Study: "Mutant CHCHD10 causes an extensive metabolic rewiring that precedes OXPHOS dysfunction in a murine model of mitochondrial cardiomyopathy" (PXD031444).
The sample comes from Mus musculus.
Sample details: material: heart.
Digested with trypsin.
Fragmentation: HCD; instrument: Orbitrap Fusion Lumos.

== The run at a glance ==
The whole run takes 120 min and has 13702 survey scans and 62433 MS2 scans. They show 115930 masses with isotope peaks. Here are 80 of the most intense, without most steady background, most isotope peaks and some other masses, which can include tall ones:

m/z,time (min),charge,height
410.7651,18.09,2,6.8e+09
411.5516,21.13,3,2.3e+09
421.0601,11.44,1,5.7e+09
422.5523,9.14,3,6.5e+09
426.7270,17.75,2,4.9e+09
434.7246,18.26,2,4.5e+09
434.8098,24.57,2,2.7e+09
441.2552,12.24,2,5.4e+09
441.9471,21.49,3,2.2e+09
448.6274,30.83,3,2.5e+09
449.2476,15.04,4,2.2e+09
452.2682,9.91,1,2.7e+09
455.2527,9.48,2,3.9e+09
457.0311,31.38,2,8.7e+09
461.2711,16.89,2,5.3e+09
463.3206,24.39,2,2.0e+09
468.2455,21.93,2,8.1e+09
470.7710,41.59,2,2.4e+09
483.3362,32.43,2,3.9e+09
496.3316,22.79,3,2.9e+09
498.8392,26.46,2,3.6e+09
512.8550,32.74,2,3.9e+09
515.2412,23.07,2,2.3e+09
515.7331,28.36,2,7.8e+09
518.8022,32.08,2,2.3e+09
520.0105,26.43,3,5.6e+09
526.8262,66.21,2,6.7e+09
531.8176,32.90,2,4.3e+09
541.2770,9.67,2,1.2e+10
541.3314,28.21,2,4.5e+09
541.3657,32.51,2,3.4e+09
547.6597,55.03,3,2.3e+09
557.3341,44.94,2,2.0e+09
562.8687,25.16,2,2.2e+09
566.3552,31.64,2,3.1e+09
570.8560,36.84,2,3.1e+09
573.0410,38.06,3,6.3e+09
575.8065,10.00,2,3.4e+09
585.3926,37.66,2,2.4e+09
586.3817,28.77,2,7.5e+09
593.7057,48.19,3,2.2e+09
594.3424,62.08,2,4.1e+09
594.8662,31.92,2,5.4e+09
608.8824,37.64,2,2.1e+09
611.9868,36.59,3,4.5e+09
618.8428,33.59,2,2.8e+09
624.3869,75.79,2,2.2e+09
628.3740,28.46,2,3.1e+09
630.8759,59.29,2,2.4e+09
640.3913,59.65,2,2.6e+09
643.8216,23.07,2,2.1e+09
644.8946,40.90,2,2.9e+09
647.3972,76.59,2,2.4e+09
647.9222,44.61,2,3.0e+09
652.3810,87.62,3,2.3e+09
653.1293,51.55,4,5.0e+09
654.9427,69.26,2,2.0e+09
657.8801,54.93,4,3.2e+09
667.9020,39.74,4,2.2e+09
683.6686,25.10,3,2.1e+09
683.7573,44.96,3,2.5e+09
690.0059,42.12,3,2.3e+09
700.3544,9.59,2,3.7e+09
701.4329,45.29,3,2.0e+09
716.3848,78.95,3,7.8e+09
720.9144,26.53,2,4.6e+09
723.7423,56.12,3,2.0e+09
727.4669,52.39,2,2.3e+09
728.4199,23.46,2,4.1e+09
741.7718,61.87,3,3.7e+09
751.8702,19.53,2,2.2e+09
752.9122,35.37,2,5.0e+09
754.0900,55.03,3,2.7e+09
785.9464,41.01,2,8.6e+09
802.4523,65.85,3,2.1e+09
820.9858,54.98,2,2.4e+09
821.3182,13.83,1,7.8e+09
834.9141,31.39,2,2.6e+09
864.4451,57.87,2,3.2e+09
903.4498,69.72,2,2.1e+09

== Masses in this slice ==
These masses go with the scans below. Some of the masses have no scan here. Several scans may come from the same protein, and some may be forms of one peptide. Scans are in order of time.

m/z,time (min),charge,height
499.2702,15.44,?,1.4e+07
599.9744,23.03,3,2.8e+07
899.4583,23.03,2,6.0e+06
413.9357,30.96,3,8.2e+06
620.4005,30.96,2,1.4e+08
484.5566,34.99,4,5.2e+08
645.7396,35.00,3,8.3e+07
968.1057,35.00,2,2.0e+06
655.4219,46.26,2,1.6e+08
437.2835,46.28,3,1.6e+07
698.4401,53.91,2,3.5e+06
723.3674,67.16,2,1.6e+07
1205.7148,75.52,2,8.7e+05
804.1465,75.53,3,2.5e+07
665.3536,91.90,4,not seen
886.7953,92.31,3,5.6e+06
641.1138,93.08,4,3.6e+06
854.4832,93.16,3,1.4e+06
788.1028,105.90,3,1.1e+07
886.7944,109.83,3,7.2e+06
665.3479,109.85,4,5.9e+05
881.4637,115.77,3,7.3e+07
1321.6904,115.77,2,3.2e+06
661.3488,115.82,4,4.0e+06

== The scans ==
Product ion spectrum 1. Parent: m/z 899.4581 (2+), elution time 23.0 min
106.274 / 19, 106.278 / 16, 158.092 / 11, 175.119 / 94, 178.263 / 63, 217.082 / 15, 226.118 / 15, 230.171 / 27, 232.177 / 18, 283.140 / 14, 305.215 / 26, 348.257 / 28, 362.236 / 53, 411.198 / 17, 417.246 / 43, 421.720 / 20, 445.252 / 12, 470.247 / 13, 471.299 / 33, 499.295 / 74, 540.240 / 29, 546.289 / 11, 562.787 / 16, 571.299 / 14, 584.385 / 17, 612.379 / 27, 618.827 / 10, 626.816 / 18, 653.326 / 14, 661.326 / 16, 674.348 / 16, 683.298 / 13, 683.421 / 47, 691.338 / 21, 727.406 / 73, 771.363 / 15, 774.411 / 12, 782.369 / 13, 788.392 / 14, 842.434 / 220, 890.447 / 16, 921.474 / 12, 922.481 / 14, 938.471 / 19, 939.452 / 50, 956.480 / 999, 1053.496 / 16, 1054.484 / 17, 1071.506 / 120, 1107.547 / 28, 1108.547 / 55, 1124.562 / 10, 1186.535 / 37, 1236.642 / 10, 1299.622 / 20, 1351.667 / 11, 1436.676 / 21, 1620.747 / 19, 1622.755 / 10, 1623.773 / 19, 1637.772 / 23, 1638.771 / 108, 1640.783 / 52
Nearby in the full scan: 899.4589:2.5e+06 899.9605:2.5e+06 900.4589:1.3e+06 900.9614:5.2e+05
Ion assignments:
| m/z | ion |
|---|---|
| 158.092 | y1-NH3 |
| 175.119 | y1 |
| 283.140 | PAN internal |
| 305.215 | intact tag |
| 362.236 | b1 |
| 411.198 | PANQ internal |
| 417.246 | y3 |
| 470.247 | b6++ |
| 471.299 | a2 |
| 499.295 | b2 |
| 540.240 | PANQE internal |
| 546.289 | y4 |
| 562.787 | b8++ |
| 584.385 | a3 |
| 612.379 | b3 |
| 626.816 | b9++ |
| 653.326 | PANQEI internal |
| 674.348 | y5 |
| 691.338 | b10++ |
| 727.406 | b4 |
| 771.363 | y6-NH3 |
| 788.392 | y6 |
| 842.434 | b5 |
| 890.447 | prec-H2O++ |
| 921.474 | b6-H2O |
| 922.481 | b6-H2O isotope |
| 938.471 | y8-H2O |
| 939.452 | y8-NH3 |
| 956.480 | y8 |
| 1053.496 | y9-H2O |
| 1054.484 | y9-NH3 |
| 1071.506 | y9 |
| 1107.547 | b8-NH3 |
| 1124.562 | b8 |
| 1186.535 | y10 |
| 1299.622 | y11 |
| 1436.676 | y12 |
Best hit: [TMTpro]-GHLDDPANQEIER
Estimated confidence: secure, 99%
Source protein: Aconitate hydratase, mitochondrial (Aco2, Q99KI0)

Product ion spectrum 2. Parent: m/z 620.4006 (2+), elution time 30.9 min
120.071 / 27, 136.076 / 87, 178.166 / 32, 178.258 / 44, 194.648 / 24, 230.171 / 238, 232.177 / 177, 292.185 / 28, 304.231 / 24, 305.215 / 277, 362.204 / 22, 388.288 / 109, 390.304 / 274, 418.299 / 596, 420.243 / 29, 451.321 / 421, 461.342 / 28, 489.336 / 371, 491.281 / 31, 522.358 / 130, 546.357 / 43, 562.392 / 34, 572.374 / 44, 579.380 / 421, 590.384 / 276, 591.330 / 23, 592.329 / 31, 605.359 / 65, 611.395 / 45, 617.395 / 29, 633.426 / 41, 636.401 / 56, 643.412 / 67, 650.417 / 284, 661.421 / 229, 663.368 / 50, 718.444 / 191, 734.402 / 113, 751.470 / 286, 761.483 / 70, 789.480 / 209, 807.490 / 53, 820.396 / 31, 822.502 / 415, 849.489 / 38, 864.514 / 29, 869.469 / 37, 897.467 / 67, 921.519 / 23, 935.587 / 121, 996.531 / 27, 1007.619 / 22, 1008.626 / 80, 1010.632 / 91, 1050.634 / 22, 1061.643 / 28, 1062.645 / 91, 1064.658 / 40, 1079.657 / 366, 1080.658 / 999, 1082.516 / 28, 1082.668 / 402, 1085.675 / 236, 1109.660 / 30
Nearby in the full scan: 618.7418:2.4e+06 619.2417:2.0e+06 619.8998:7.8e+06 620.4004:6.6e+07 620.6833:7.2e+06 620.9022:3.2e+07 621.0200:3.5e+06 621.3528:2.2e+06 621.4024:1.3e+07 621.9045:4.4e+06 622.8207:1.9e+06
Ion assignments:
| m/z | ion |
|---|---|
| 305.215 | intact tag |
| 390.304 | a1 |
| 418.299 | b1 |
| 451.321 | y1 |
| 461.342 | a2 |
| 489.336 | b2 |
| 522.358 | y2 |
| 562.392 | a3 |
| 572.374 | b3-H2O |
| 579.380 | y3 |
| 590.384 | b3 |
| 611.395 | prec-H2O++ |
| 633.426 | a4 |
| 643.412 | b4-H2O |
| 650.417 | y4 |
| 661.421 | b4 |
| 718.444 | b5 |
| 751.470 | y5 |
| 761.483 | a6 |
| 789.480 | b6 |
| 822.502 | y6 |
Best hit: [TMTpro]-LATAGAK[TMTpro]
Estimated confidence: secure, 99%
Source protein: Aconitate hydratase, mitochondrial (Aco2, Q99KI0)

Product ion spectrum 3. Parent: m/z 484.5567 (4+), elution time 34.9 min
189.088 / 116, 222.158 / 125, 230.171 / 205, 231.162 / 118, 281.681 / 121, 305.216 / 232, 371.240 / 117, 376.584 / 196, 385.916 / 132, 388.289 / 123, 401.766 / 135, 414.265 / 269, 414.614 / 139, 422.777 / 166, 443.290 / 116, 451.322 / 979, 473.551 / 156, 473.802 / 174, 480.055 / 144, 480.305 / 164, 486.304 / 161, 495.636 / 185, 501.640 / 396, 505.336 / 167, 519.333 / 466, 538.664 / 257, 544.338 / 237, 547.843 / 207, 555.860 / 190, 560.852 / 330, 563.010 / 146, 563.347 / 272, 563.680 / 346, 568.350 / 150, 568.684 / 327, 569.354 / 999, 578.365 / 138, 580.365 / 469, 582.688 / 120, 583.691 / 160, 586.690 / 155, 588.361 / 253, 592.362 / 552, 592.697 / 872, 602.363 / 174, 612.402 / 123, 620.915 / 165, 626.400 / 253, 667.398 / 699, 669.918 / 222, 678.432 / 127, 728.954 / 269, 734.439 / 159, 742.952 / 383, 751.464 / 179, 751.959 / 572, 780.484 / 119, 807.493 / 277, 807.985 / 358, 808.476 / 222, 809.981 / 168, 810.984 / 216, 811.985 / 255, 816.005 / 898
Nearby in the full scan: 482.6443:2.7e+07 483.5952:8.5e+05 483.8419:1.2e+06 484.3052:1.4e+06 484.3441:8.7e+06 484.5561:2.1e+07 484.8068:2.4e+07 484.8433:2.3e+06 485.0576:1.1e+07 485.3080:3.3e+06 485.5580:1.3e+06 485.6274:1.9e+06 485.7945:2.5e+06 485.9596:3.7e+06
Ion assignments:
| m/z | ion |
|---|---|
| 231.162 | b1++ |
| 281.681 | y2-H2O++ |
| 305.216 | intact tag |
| 385.916 | b7+++ |
| 414.265 | b4-NH3++ |
| 422.777 | b4++ |
| 451.322 | y1 |
| 480.055 | prec-H2O++++ |
| 480.305 | prec-NH3++++ |
| 495.636 | b10+++ |
| 519.333 | b6-NH3++ |
| 578.365 | b7++ |
| 580.365 | y2 |
| 626.400 | b8-NH3++ |
| 667.398 | y3 |
| 669.918 | b9-NH3++ |
| 678.432 | b9++ |
| 728.954 | y10-H2O++ |
| 734.439 | b10-NH3++ |
| 742.952 | b10++ |
| 780.484 | y4 |
Best hit: [TMTpro]-RLNRPLTLSEK[TMTpro]
Estimated confidence: secure, 99%
Source protein: Aconitate hydratase, mitochondrial (Aco2, Q99KI0)

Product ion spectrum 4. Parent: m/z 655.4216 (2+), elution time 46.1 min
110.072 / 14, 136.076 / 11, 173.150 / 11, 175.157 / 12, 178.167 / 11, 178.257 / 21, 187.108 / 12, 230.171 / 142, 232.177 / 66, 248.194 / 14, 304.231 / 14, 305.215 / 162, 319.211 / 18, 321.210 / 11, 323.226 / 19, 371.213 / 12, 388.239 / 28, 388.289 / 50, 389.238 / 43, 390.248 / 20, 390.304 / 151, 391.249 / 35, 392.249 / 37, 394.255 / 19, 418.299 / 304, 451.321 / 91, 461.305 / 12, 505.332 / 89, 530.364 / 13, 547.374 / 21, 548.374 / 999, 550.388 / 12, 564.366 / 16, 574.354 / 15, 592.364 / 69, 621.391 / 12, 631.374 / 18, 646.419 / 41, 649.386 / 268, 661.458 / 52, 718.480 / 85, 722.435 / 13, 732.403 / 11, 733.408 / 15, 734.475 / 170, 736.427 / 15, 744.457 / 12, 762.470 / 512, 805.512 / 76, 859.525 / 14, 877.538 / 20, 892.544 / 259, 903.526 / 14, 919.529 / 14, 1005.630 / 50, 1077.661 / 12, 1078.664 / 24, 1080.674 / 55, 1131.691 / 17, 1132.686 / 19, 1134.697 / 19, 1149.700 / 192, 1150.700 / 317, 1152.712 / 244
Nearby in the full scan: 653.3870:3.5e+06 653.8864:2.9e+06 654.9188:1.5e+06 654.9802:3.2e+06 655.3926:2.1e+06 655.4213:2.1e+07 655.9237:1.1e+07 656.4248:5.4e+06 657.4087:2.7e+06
Ion assignments:
| m/z | ion |
|---|---|
| 305.215 | intact tag |
| 390.304 | a1 |
| 394.255 | y5-H2O++ |
| 418.299 | b1 |
| 451.321 | y1 |
| 505.332 | b2 |
| 530.364 | y2-H2O |
| 548.374 | y2 |
| 564.366 | a3 |
| 574.354 | b3-H2O |
| 592.364 | b3 |
| 621.391 | a4 |
| 631.374 | b4-H2O |
| 646.419 | prec-H2O++ |
| 649.386 | b4 |
| 661.458 | y3 |
| 718.480 | y4 |
| 734.475 | a5 |
| 744.457 | b5-H2O |
| 762.470 | b5 |
| 805.512 | y5 |
| 859.525 | b6 |
| 892.544 | y6 |
Best hit: [TMTpro]-ISSGLPK[TMTpro]
Estimated confidence: secure, 99%
Source protein: Aconitate hydratase, mitochondrial (Aco2, Q99KI0)

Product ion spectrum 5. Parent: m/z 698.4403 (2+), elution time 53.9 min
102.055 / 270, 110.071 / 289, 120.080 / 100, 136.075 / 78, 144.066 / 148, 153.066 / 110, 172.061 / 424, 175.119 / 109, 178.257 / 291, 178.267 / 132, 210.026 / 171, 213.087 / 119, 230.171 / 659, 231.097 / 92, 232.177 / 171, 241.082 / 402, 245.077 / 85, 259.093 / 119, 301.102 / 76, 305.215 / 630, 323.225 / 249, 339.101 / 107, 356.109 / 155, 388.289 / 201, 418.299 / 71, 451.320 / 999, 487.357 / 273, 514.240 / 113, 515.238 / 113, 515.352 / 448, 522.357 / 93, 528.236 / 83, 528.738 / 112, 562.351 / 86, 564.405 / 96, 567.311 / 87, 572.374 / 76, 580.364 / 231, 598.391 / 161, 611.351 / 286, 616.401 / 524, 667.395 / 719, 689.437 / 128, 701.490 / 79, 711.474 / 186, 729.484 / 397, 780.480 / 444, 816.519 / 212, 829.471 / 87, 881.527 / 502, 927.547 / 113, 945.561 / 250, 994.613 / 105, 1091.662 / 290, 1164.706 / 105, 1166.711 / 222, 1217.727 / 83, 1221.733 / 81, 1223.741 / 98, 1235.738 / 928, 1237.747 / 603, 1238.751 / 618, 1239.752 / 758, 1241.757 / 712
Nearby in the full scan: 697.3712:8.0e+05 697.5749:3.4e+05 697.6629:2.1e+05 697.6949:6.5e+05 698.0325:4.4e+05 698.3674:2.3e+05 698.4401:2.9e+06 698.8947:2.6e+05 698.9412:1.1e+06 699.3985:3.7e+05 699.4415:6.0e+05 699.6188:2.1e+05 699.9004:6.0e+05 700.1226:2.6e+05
Compared with scan 3, this peptide measures about 539.33 Da lighter. The peaks in common include that scan's y1, y2, y3 and y4.
Ion assignments:
| m/z | ion |
|---|---|
| 102.055 | imm(E) |
| 305.215 | intact tag |
| 451.320 | y1 |
| 487.357 | a2 |
| 515.352 | b2 |
| 562.351 | y2-H2O |
| 580.364 | y2 |
| 598.391 | b3-H2O |
| 616.401 | b3 |
| 667.395 | y3 |
| 689.437 | prec-H2O++ |
| 701.490 | a4 |
| 711.474 | b4-H2O |
| 729.484 | b4 |
| 780.480 | y4 |
| 816.519 | b5 |
| 881.527 | y5 |
| 927.547 | b6-H2O |
| 945.561 | b6 |
| 994.613 | y6 |
Best hit: [TMTpro]-PLTLSEK[TMTpro]
Estimated confidence: secure, 99%
Source protein: Aconitate hydratase, mitochondrial (Aco2, Q99KI0)

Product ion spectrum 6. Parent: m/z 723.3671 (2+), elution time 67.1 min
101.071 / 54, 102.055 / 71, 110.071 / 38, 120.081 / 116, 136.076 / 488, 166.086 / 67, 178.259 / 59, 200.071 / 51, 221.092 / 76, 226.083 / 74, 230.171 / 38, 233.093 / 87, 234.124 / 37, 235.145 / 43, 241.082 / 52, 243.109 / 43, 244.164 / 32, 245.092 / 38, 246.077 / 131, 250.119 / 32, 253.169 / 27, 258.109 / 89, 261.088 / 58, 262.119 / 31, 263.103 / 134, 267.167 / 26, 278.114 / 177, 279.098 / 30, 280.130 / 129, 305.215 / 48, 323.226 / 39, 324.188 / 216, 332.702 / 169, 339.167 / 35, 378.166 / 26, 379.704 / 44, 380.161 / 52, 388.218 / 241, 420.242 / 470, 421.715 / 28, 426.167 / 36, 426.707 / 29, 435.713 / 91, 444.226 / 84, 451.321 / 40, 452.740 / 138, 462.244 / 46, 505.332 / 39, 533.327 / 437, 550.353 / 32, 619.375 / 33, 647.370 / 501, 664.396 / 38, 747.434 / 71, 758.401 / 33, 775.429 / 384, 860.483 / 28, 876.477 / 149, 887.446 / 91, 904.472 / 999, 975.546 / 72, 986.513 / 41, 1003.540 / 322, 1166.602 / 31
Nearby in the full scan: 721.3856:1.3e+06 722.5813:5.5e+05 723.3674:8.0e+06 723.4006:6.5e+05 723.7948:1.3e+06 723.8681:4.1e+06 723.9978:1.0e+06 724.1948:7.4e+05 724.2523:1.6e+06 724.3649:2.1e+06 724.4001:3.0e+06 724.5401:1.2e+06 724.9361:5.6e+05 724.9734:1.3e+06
Ion assignments:
| m/z | ion |
|---|---|
| 101.071 | imm(Q) |
| 102.055 | imm(E) |
| 120.081 | imm(F) |
| 136.076 | imm(Y) |
| 166.086 | y1 |
| 243.109 | NQ internal |
| 250.119 | YN-CO internal |
| 258.109 | QE internal |
| 262.119 | y2-H2O |
| 263.103 | y2-NH3 |
| 278.114 | YN internal |
| 280.130 | y2 |
| 305.215 | intact tag |
| 420.242 | b1 |
| 426.167 | y3-NH3 |
| 505.332 | a2 |
| 533.327 | b2 |
| 619.375 | a3 |
| 647.370 | b3 |
| 747.434 | a4 |
| 758.401 | b4-NH3 |
| 775.429 | b4 |
| 876.477 | a5 |
| 887.446 | b5-NH3 |
| 904.472 | b5 |
| 975.546 | a6 |
| 986.513 | b6-NH3 |
| 1003.540 | b6 |
| 1166.602 | b7 |
Best hit: [TMTpro]-DINQEVYNF
Estimated confidence: secure, 99%
Source protein: Aconitate hydratase, mitochondrial (Aco2, Q99KI0)

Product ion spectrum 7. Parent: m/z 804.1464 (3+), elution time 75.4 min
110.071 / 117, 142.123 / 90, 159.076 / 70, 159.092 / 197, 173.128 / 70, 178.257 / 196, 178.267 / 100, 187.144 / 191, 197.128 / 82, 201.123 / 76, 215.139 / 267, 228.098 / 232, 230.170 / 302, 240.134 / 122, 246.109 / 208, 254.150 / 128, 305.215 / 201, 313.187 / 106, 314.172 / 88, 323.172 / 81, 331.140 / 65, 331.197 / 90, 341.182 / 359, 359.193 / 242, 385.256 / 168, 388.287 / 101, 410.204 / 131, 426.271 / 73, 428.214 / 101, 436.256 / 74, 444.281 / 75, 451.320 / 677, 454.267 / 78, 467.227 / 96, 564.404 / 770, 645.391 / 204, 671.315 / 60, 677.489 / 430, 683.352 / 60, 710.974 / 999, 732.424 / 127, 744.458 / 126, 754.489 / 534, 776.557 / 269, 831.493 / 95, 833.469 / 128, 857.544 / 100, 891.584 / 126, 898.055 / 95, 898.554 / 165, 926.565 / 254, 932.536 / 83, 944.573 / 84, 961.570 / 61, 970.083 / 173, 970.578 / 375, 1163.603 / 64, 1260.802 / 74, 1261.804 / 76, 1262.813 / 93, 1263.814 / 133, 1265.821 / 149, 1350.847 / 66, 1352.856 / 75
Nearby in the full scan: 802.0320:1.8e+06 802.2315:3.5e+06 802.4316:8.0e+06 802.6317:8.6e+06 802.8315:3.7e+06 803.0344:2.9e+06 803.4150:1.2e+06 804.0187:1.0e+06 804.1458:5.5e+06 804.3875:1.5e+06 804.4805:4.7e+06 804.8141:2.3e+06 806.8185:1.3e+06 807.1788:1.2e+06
Ion assignments:
| m/z | ion |
|---|---|
| 159.076 | TG internal |
| 159.092 | imm(W) |
| 173.128 | SL-CO internal |
| 187.144 | a2 |
| 197.128 | b2-H2O |
| 201.123 | SL internal |
| 215.139 | b2 |
| 228.098 | TGS-H2O internal |
| 246.109 | TGS internal |
| 254.150 | b3-H2O |
| 305.215 | intact tag |
| 331.140 | SGW internal |
| 331.197 | a4 |
| 341.182 | b4-H2O |
| 359.193 | b4 |
| 451.320 | y1 |
| 454.267 | b5-H2O |
| 564.404 | y2 |
| 645.391 | PK[TMTpro]D internal |
| 677.489 | y3 |
| 710.974 | y7++ |
| 732.424 | SPK[TMTpro]D internal |
| 744.458 | PK[TMTpro]DV internal |
| 754.489 | y8++ |
| 776.557 | y4 |
| 857.544 | PK[TMTpro]DVI internal |
| 891.584 | y5 |
| 898.055 | y10++ |
| 898.554 | y10++ isotope |
| 926.565 | y11++ |
| 961.570 | y12-NH3++ |
| 970.083 | y12++ |
| 970.578 | y12++ isotope |
Best hit: LTGSLSGWTSPK[TMTpro]DVILK[TMTpro]
Estimated confidence: secure, 99%
Source protein: Aconitate hydratase, mitochondrial (Aco2, Q99KI0)

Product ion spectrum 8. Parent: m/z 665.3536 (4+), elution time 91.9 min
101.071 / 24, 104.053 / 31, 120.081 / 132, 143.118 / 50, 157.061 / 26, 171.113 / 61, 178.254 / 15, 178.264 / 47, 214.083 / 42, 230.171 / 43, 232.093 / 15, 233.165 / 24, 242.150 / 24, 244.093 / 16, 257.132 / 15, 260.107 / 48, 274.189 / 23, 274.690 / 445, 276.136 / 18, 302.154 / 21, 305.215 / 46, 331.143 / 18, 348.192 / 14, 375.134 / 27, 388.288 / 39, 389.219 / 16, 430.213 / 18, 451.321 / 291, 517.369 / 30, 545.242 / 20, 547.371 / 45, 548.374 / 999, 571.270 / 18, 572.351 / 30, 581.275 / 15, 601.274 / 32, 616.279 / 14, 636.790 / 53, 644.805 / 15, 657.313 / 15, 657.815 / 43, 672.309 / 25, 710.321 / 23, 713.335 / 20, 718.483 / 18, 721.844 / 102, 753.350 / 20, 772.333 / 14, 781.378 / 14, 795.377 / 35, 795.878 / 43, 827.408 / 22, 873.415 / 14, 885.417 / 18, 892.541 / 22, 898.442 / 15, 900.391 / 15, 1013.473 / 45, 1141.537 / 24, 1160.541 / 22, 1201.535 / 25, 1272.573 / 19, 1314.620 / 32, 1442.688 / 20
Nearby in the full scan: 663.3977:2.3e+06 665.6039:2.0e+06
Ion assignments:
| m/z | ion |
|---|---|
| 101.071 | imm(Q) |
| 104.053 | imm(M) |
| 120.081 | imm(F) |
| 143.118 | a2 |
| 171.113 | b2 |
| 214.083 | SSG-H2O internal |
| 232.093 | SSG internal |
| 242.150 | LQ internal |
| 244.093 | QD internal |
| 260.107 | MQ internal |
| 274.690 | y2++ |
| 276.136 | QF internal |
| 302.154 | b3 |
| 305.215 | intact tag |
| 331.143 | AMQ internal |
| 348.192 | FIS internal |
| 375.134 | MQD internal |
| 389.219 | LQF internal |
| 430.213 | b4 |
| 451.321 | y1 |
| 545.242 | b5 |
| 548.374 | y2 |
| 616.279 | b6 |
| 718.483 | y4 |
| 892.541 | y6 |
| 1201.535 | b12-CH4SO |
| 1314.620 | b13-CH4SO |
| 1442.688 | b14-CH4SO |
Best hit: VAMQDATAQM[Oxidation]AMLQFISSGLPK[TMTpro]
Estimated confidence: uncertain, 40%
Alternative assignments: VAMQDATAQMAM[Oxidation]LQFISSGLPK[TMTpro] (outside chance, 30%)
The fragments leave the site open.
Source protein: Aconitate hydratase, mitochondrial (Aco2, Q99KI0), if the peptide is right

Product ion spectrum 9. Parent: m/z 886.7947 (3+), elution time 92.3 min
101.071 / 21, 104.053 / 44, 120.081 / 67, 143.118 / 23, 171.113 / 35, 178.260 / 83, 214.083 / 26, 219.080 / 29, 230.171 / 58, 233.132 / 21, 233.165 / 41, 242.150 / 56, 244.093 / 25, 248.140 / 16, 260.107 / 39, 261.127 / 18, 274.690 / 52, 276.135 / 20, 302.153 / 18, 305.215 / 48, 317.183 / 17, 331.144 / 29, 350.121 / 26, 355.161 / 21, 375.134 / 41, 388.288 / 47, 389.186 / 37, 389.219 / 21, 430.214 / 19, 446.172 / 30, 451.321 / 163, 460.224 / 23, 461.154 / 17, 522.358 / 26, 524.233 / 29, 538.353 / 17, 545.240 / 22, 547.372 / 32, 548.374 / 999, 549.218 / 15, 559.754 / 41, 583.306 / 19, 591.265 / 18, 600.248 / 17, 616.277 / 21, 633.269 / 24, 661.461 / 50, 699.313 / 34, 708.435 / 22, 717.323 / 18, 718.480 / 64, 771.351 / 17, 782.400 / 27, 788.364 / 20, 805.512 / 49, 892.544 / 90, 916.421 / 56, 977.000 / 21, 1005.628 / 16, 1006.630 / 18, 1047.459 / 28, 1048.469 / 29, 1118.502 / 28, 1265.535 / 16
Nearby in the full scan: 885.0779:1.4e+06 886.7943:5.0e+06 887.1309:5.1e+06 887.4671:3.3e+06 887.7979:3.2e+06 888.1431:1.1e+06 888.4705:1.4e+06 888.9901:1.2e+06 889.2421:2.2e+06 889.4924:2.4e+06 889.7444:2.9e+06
Compared with scan 4, the neutral mass is about 1348.53 Da heavier. Recurring here: scan 4's y1, y2, y3, y4, y5 and y6.
Ion assignments:
| m/z | ion |
|---|---|
| 101.071 | imm(Q) |
| 104.053 | imm(M) |
| 120.081 | imm(F) |
| 143.118 | a2 |
| 171.113 | b2 |
| 219.080 | AM[Oxidation] internal |
| 233.132 | M[Oxidation]L-CO internal |
| 242.150 | LQ internal |
| 244.093 | QD internal |
| 248.140 | QF-CO internal |
| 260.107 | MQ internal |
| 261.127 | M[Oxidation]L internal |
| 274.690 | y2++ |
| 276.135 | QF internal |
| 302.153 | b3 |
| 305.215 | intact tag |
| 331.144 | AMQ internal |
| 350.121 | MAM[Oxidation] internal |
| 375.134 | MQD internal |
| 389.186 | M[Oxidation]LQ internal |
| 389.219 | LQF internal |
| 430.214 | b4 |
| 446.172 | AMQD internal |
| 451.321 | y1 |
| 460.224 | AM[Oxidation]LQ internal |
| 545.240 | b5 |
| 548.374 | y2 |
| 616.277 | b6 |
| 661.461 | y3 |
| 699.313 | b7-H2O |
| 717.323 | b7 |
| 718.480 | y4 |
| 788.364 | b8 |
| 805.512 | y5 |
| 892.544 | y6 |
| 916.421 | b9 |
| 1005.628 | y7 |
| 1006.630 | y7 isotope |
| 1047.459 | b10 |
| 1048.469 | b10 isotope |
| 1118.502 | b11 |
| 1265.535 | b12 |
Best hit: VAMQDATAQMAM[Oxidation]LQFISSGLPK[TMTpro]
Estimated confidence: secure, 99%
Source protein: Aconitate hydratase, mitochondrial (Aco2, Q99KI0)

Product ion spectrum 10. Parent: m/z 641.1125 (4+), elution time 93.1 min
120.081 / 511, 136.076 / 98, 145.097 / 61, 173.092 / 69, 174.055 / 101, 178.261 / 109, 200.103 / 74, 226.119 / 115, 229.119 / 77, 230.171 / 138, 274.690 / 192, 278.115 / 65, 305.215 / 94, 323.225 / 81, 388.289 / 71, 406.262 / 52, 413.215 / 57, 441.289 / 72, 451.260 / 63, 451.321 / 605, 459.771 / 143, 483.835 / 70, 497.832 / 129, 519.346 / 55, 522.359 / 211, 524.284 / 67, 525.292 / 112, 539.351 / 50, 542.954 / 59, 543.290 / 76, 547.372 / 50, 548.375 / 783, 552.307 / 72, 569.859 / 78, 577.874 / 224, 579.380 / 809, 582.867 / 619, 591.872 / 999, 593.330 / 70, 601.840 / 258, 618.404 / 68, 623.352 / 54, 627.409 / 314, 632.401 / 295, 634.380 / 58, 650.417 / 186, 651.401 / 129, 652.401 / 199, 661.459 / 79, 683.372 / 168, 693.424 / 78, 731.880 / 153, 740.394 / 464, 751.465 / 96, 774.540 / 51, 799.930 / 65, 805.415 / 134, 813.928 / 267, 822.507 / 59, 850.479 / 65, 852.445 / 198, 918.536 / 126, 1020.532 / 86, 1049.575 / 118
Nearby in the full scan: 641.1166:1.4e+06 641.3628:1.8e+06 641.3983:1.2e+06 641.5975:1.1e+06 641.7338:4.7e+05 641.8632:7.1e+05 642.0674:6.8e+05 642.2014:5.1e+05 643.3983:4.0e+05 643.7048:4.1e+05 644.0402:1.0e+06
Against scan 2, this peptide measures about 1321.63 Da heavier. The peaks in common include that scan's y1, y2, y3, y4, y5 and y6.
Ion assignments:
| m/z | ion |
|---|---|
| 120.081 | imm(F) |
| 136.076 | imm(Y) |
| 200.103 | AGA internal |
| 305.215 | intact tag |
| 451.321 | y1 |
| 522.359 | y2 |
| 552.307 | b7++ |
| 579.380 | y3 |
| 593.330 | b8-NH3++ |
| 601.840 | b8++ |
| 623.352 | y17++++ |
| 650.417 | y4 |
| 683.372 | b9++ |
| 731.880 | b10-NH3++ |
| 740.394 | b10++ |
| 751.465 | y5 |
| 805.415 | b11-NH3++ |
| 813.928 | b11++ |
| 822.507 | y6 |
Best hit: AK[TMTpro]DINQEVYNFLATAGAK[TMTpro]
Estimated confidence: secure, 99%
Source protein: Aconitate hydratase, mitochondrial (Aco2, Q99KI0)

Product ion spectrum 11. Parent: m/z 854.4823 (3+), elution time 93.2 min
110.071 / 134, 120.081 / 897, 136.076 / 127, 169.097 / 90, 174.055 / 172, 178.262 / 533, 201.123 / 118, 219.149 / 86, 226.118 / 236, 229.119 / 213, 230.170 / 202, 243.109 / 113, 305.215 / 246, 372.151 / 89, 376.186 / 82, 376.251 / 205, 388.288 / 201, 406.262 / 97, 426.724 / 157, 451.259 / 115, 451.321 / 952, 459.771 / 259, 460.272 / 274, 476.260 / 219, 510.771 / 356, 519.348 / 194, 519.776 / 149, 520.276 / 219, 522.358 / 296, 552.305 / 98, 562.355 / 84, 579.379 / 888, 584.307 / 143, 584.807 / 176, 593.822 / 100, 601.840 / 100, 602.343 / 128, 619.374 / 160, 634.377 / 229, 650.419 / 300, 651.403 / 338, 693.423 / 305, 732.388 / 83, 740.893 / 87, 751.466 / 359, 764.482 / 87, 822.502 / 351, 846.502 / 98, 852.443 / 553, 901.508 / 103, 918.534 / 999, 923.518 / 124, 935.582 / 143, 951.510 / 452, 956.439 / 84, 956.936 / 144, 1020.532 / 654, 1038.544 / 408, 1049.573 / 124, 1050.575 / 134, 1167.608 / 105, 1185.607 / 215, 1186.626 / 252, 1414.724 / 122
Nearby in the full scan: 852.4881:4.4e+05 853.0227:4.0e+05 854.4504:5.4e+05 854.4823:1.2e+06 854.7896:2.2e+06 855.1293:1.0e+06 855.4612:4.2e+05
Same neutral mass as scan 10, in a different charge state and at about the same time. Shared peaks include scan 10's b7++, b8++, y1, y2, y3, y4, y5 and y6.
Ion assignments:
| m/z | ion |
|---|---|
| 120.081 | imm(F) |
| 136.076 | imm(Y) |
| 305.215 | intact tag |
| 372.151 | NQE internal |
| 451.321 | y1 |
| 522.358 | y2 |
| 552.305 | b7++ |
| 562.355 | y3-NH3 |
| 579.379 | y3 |
| 601.840 | b8++ |
| 602.343 | b3-NH3 |
| 619.374 | b3 |
| 650.419 | y4 |
| 751.466 | y5 |
| 822.502 | y6 |
| 846.502 | b5 |
| 935.582 | y7 |
| 1020.532 | b16++ |
Best hit: AK[TMTpro]DINQEVYNFLATAGAK[TMTpro]
Estimated confidence: secure, 99%
Source protein: Aconitate hydratase, mitochondrial (Aco2, Q99KI0)

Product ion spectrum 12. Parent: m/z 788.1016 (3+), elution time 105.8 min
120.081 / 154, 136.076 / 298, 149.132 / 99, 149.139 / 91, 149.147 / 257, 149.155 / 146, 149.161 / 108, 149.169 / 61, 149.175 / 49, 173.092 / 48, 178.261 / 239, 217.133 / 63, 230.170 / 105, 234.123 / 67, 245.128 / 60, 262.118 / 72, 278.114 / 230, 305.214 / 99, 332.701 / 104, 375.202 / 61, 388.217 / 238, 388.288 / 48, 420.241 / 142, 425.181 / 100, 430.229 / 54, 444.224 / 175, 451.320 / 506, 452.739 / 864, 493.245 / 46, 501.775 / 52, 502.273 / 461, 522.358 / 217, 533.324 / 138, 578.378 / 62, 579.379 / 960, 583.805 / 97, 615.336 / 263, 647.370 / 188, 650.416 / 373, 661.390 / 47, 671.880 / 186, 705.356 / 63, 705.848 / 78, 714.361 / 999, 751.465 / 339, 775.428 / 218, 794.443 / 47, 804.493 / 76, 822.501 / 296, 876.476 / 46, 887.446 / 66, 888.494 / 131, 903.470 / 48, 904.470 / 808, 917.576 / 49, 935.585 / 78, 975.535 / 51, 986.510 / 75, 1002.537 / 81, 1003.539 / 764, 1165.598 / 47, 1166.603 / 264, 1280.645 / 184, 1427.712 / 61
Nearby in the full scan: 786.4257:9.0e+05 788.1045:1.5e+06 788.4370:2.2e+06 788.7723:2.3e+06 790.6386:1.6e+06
Relative to scan 10, the neutral mass is about 199.14 Da lighter. Recurring here: that scan's y1, y2, y3, y4, y5 and y6.
Ion assignments:
| m/z | ion |
|---|---|
| 120.081 | imm(F) |
| 136.076 | imm(Y) |
| 173.092 | AT internal |
| 234.123 | NF-CO internal |
| 262.118 | NF internal |
| 278.114 | YN internal |
| 305.214 | intact tag |
| 375.202 | NFL internal |
| 420.241 | b1 |
| 425.181 | YNF internal |
| 451.320 | y1 |
| 522.358 | y2 |
| 533.324 | b2 |
| 579.379 | y3 |
| 647.370 | b3 |
| 650.416 | y4 |
| 751.465 | y5 |
| 775.428 | b4 |
| 794.443 | y12++ |
| 804.493 | y6-H2O |
| 822.501 | y6 |
| 876.476 | a5 |
| 887.446 | b5-NH3 |
| 904.470 | b5 |
| 917.576 | y7-H2O |
| 935.585 | y7 |
| 986.510 | b6-NH3 |
| 1003.539 | b6 |
| 1166.603 | b7 |
| 1280.645 | b8 |
| 1427.712 | b9 |
Best hit: [TMTpro]-DINQEVYNFLATAGAK[TMTpro]
Estimated confidence: secure, 99%
Source protein: Aconitate hydratase, mitochondrial (Aco2, Q99KI0)

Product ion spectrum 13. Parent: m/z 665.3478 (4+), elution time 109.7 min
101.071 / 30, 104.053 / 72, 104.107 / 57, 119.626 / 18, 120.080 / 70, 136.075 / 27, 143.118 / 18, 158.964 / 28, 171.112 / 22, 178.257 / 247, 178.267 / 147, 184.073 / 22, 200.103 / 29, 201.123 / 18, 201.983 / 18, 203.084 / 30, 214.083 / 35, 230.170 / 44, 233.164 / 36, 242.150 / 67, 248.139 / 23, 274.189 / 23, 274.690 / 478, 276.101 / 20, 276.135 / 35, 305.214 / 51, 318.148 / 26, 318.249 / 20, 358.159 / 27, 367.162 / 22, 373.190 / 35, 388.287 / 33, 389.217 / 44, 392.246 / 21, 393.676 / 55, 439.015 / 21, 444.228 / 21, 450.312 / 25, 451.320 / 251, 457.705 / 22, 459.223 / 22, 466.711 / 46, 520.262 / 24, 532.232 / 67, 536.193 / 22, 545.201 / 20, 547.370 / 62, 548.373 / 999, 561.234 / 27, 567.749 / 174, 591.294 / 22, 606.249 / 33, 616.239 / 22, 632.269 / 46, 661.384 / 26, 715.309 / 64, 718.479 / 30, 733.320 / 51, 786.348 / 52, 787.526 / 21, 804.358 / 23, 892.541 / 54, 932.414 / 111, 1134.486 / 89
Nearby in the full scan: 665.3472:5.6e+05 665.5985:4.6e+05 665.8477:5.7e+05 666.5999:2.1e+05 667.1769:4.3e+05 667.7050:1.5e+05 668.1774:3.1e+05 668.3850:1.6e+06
The same neutral mass as scan 9, in a different charge state, but 17 min later. A modification may sit on another residue here, which would move the fragments between the two sites. Shared peaks include that scan's b2, y1, y2, y2++, y4 and y6.
Ion assignments:
| m/z | ion |
|---|---|
| 101.071 | imm(Q) |
| 104.053 | imm(M) |
| 120.080 | imm(F) |
| 143.118 | a2 |
| 171.112 | b2 |
| 200.103 | AQ internal |
| 201.123 | IS internal |
| 203.084 | MA internal |
| 242.150 | LQ internal |
| 248.139 | QF-CO internal |
| 274.690 | y2++ |
| 276.101 | M[Oxidation]Q internal |
| 276.135 | QF internal |
| 305.214 | intact tag |
| 318.148 | b3 |
| 373.190 | MLQ internal |
| 389.217 | LQF internal |
| 444.228 | AMLQ internal |
| 451.320 | y1 |
| 520.262 | MLQF internal |
| 548.373 | y2 |
| 561.234 | b5 |
| 632.269 | b6 |
| 715.309 | b7-H2O |
| 718.479 | y4 |
| 733.320 | b7 |
| 786.348 | b8-H2O |
| 804.358 | b8 |
| 892.541 | y6 |
| 932.414 | b9 |
| 1134.486 | b11 |
Best hit: VAM[Oxidation]QDATAQMAMLQFISSGLPK[TMTpro]
Estimated confidence: secure, 99%
Source protein: Aconitate hydratase, mitochondrial (Aco2, Q99KI0)

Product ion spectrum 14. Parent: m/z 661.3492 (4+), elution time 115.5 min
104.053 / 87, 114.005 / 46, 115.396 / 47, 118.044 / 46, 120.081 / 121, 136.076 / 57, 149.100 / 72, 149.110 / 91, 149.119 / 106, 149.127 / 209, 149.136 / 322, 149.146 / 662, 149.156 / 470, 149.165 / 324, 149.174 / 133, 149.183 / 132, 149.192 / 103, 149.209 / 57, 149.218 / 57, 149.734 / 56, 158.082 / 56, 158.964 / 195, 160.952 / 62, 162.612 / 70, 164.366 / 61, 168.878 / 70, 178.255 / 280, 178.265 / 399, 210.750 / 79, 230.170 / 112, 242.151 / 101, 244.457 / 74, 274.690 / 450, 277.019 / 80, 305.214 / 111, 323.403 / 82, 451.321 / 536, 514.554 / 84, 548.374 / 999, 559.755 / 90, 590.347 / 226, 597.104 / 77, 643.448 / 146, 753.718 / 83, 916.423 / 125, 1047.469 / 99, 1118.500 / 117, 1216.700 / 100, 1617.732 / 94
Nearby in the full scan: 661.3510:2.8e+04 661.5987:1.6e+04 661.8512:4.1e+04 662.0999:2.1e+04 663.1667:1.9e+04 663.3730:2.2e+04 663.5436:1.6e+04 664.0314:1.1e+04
Against scan 13, the neutral mass is about 15.99 Da lighter. Shared peaks include that scan's y1, y2 and y2++. Shifted by that mass: scan 13's b9 to 916.423, b11 to 1118.500.
Ion assignments:
| m/z | ion |
|---|---|
| 104.053 | imm(M) |
| 120.081 | imm(F) |
| 274.690 | y2++ |
| 305.214 | intact tag |
| 451.321 | y1 |
| 548.374 | y2 |
| 643.448 | y3-H2O |
| 916.423 | b9 |
| 1047.469 | b10 |
| 1118.500 | b11 |
Best hit: VAMQDATAQMAMLQFISSGLPK[TMTpro]
Estimated confidence: uncertain, 60%
Source protein: Aconitate hydratase, mitochondrial (Aco2, Q99KI0), if the peptide is right

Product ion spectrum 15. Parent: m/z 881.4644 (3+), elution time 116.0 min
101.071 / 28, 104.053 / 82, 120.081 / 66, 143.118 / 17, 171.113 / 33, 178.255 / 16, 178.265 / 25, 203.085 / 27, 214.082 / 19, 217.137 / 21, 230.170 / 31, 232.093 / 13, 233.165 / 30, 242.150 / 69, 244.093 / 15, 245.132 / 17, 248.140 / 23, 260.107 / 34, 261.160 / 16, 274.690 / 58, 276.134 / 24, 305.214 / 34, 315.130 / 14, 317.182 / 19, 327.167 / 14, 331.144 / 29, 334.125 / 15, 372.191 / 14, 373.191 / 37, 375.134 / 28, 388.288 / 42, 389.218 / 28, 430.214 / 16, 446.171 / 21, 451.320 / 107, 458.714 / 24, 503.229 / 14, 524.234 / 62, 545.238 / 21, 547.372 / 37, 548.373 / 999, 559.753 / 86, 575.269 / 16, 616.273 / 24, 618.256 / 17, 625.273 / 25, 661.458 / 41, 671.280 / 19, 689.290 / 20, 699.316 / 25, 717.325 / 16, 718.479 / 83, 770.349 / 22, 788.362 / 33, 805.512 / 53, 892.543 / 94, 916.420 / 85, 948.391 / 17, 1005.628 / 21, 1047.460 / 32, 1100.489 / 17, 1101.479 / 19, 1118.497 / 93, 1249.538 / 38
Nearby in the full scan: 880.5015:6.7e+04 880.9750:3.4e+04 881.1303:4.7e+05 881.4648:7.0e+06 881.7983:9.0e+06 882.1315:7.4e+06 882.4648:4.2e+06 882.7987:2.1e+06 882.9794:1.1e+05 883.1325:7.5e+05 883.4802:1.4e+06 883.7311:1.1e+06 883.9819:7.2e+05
Relative to scan 13, the neutral mass is about 15.99 Da lighter. Shared peaks include scan 13's b2, y1, y2, y2++, y4 and y6. Shifted by that mass: that scan's b5 to 545.238, b6 to 616.273, b7 to 717.325, b8 to 788.362, b9 to 916.420.
Ion assignments:
| m/z | ion |
|---|---|
| 101.071 | imm(Q) |
| 104.053 | imm(M) |
| 120.081 | imm(F) |
| 143.118 | a2 |
| 171.113 | b2 |
| 203.085 | AM internal |
| 214.082 | SSG-H2O internal |
| 217.137 | ML-CO internal |
| 232.093 | SSG internal |
| 233.165 | FI-CO internal |
| 242.150 | LQ internal |
| 244.093 | QD internal |
| 245.132 | ML internal |
| 248.140 | QF-CO internal |
| 260.107 | MQ internal |
| 261.160 | FI internal |
| 274.690 | y2++ |
| 276.134 | QF internal |
| 305.214 | intact tag |
| 315.130 | QDA internal |
| 331.144 | AMQ internal |
| 334.125 | MAM internal |
| 372.191 | ATAQ internal |
| 373.191 | MLQ internal |
| 375.134 | MQD internal |
| 389.218 | LQF internal |
| 430.214 | b4 |
| 446.171 | AMQD internal |
| 451.320 | y1 |
| 545.238 | b5 |
| 548.373 | y2 |
| 616.273 | b6 |
| 661.458 | y3 |
| 699.316 | b7-H2O |
| 717.325 | b7 |
| 718.479 | y4 |
| 770.349 | b8-H2O |
| 788.362 | b8 |
| 805.512 | y5 |
| 892.543 | y6 |
| 916.420 | b9 |
| 1005.628 | y7 |
| 1047.460 | b10 |
| 1100.489 | b11-H2O |
| 1101.479 | b11-NH3 |
| 1118.497 | b11 |
| 1249.538 | b12 |
Best hit: VAMQDATAQMAMLQFISSGLPK[TMTpro]
Estimated confidence: secure, 99%
Source protein: Aconitate hydratase, mitochondrial (Aco2, Q99KI0)

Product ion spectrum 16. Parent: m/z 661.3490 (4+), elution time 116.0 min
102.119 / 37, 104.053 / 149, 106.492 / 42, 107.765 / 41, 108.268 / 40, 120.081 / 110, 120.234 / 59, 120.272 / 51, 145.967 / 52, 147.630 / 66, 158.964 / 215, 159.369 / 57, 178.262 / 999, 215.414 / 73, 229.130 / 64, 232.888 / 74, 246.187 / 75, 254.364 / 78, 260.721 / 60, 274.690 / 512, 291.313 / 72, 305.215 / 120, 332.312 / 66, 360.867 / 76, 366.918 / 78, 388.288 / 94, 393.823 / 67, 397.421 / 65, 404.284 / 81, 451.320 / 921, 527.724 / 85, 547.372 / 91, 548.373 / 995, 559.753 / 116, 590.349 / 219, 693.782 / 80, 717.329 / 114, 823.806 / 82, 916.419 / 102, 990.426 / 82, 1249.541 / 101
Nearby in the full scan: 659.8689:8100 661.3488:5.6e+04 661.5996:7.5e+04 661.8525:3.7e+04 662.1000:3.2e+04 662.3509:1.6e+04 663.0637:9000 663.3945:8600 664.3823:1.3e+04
The same neutral mass as scan 15, at another charge and at about the same time. Shared peaks include scan 15's b7, b9, b12, y1, y2 and y2++.
Ion assignments:
| m/z | ion |
|---|---|
| 104.053 | imm(M) |
| 120.081 | imm(F) |
| 274.690 | y2++ |
| 305.215 | intact tag |
| 451.320 | y1 |
| 548.373 | y2 |
| 717.329 | b7 |
| 916.419 | b9 |
| 1249.541 | b12 |
Best hit: VAMQDATAQMAMLQFISSGLPK[TMTpro]
Estimated confidence: uncertain, 60%
Source protein: Aconitate hydratase, mitochondrial (Aco2, Q99KI0), if the peptide is right

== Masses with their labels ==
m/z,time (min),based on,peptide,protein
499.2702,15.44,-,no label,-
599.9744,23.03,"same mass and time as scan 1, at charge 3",[TMTpro]-GHLDDPANQEIER,Aco2
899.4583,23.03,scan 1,[TMTpro]-GHLDDPANQEIER,Aco2
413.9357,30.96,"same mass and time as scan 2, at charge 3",[TMTpro]-LATAGAK[TMTpro],Aco2
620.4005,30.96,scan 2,[TMTpro]-LATAGAK[TMTpro],Aco2
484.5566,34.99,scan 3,[TMTpro]-RLNRPLTLSEK[TMTpro],Aco2
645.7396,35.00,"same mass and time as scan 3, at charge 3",[TMTpro]-RLNRPLTLSEK[TMTpro],Aco2
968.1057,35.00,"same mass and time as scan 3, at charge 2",[TMTpro]-RLNRPLTLSEK[TMTpro],Aco2
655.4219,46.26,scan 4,[TMTpro]-ISSGLPK[TMTpro],Aco2
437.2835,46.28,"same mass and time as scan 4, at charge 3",[TMTpro]-ISSGLPK[TMTpro],Aco2
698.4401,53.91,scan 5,[TMTpro]-PLTLSEK[TMTpro],Aco2
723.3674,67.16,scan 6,[TMTpro]-DINQEVYNF,Aco2
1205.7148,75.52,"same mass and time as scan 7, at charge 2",LTGSLSGWTSPK[TMTpro]DVILK[TMTpro],Aco2
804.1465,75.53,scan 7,LTGSLSGWTSPK[TMTpro]DVILK[TMTpro],Aco2
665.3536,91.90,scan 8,VAMQDATAQM[Oxidation]AMLQFISSGLPK[TMTpro] (only a guess),"Aco2, if the peptide is right"
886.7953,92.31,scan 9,VAMQDATAQMAM[Oxidation]LQFISSGLPK[TMTpro],Aco2
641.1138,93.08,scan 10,AK[TMTpro]DINQEVYNFLATAGAK[TMTpro],Aco2
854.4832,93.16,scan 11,AK[TMTpro]DINQEVYNFLATAGAK[TMTpro],Aco2
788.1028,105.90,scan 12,[TMTpro]-DINQEVYNFLATAGAK[TMTpro],Aco2
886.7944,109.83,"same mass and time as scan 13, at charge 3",VAM[Oxidation]QDATAQMAMLQFISSGLPK[TMTpro],Aco2
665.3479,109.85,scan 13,VAM[Oxidation]QDATAQMAMLQFISSGLPK[TMTpro],Aco2
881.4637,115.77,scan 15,VAMQDATAQMAMLQFISSGLPK[TMTpro],Aco2
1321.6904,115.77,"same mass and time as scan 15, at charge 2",VAMQDATAQMAMLQFISSGLPK[TMTpro],Aco2
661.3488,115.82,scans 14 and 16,VAMQDATAQMAMLQFISSGLPK[TMTpro] (uncertain),"Aco2, if the peptide is right"

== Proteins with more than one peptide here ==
- Scans 1, 2, 3, 4, 5, 6, 7, 9, 10, 11, 12, 13 and 15: 10 peptides of Aconitate hydratase, mitochondrial (Aco2, Q99KI0). These scans cover residues 58-68, 72-84, 96-117, 143-160 and 234-250 of its 780 residues. Scans 8, 14 and 16 may belong here too.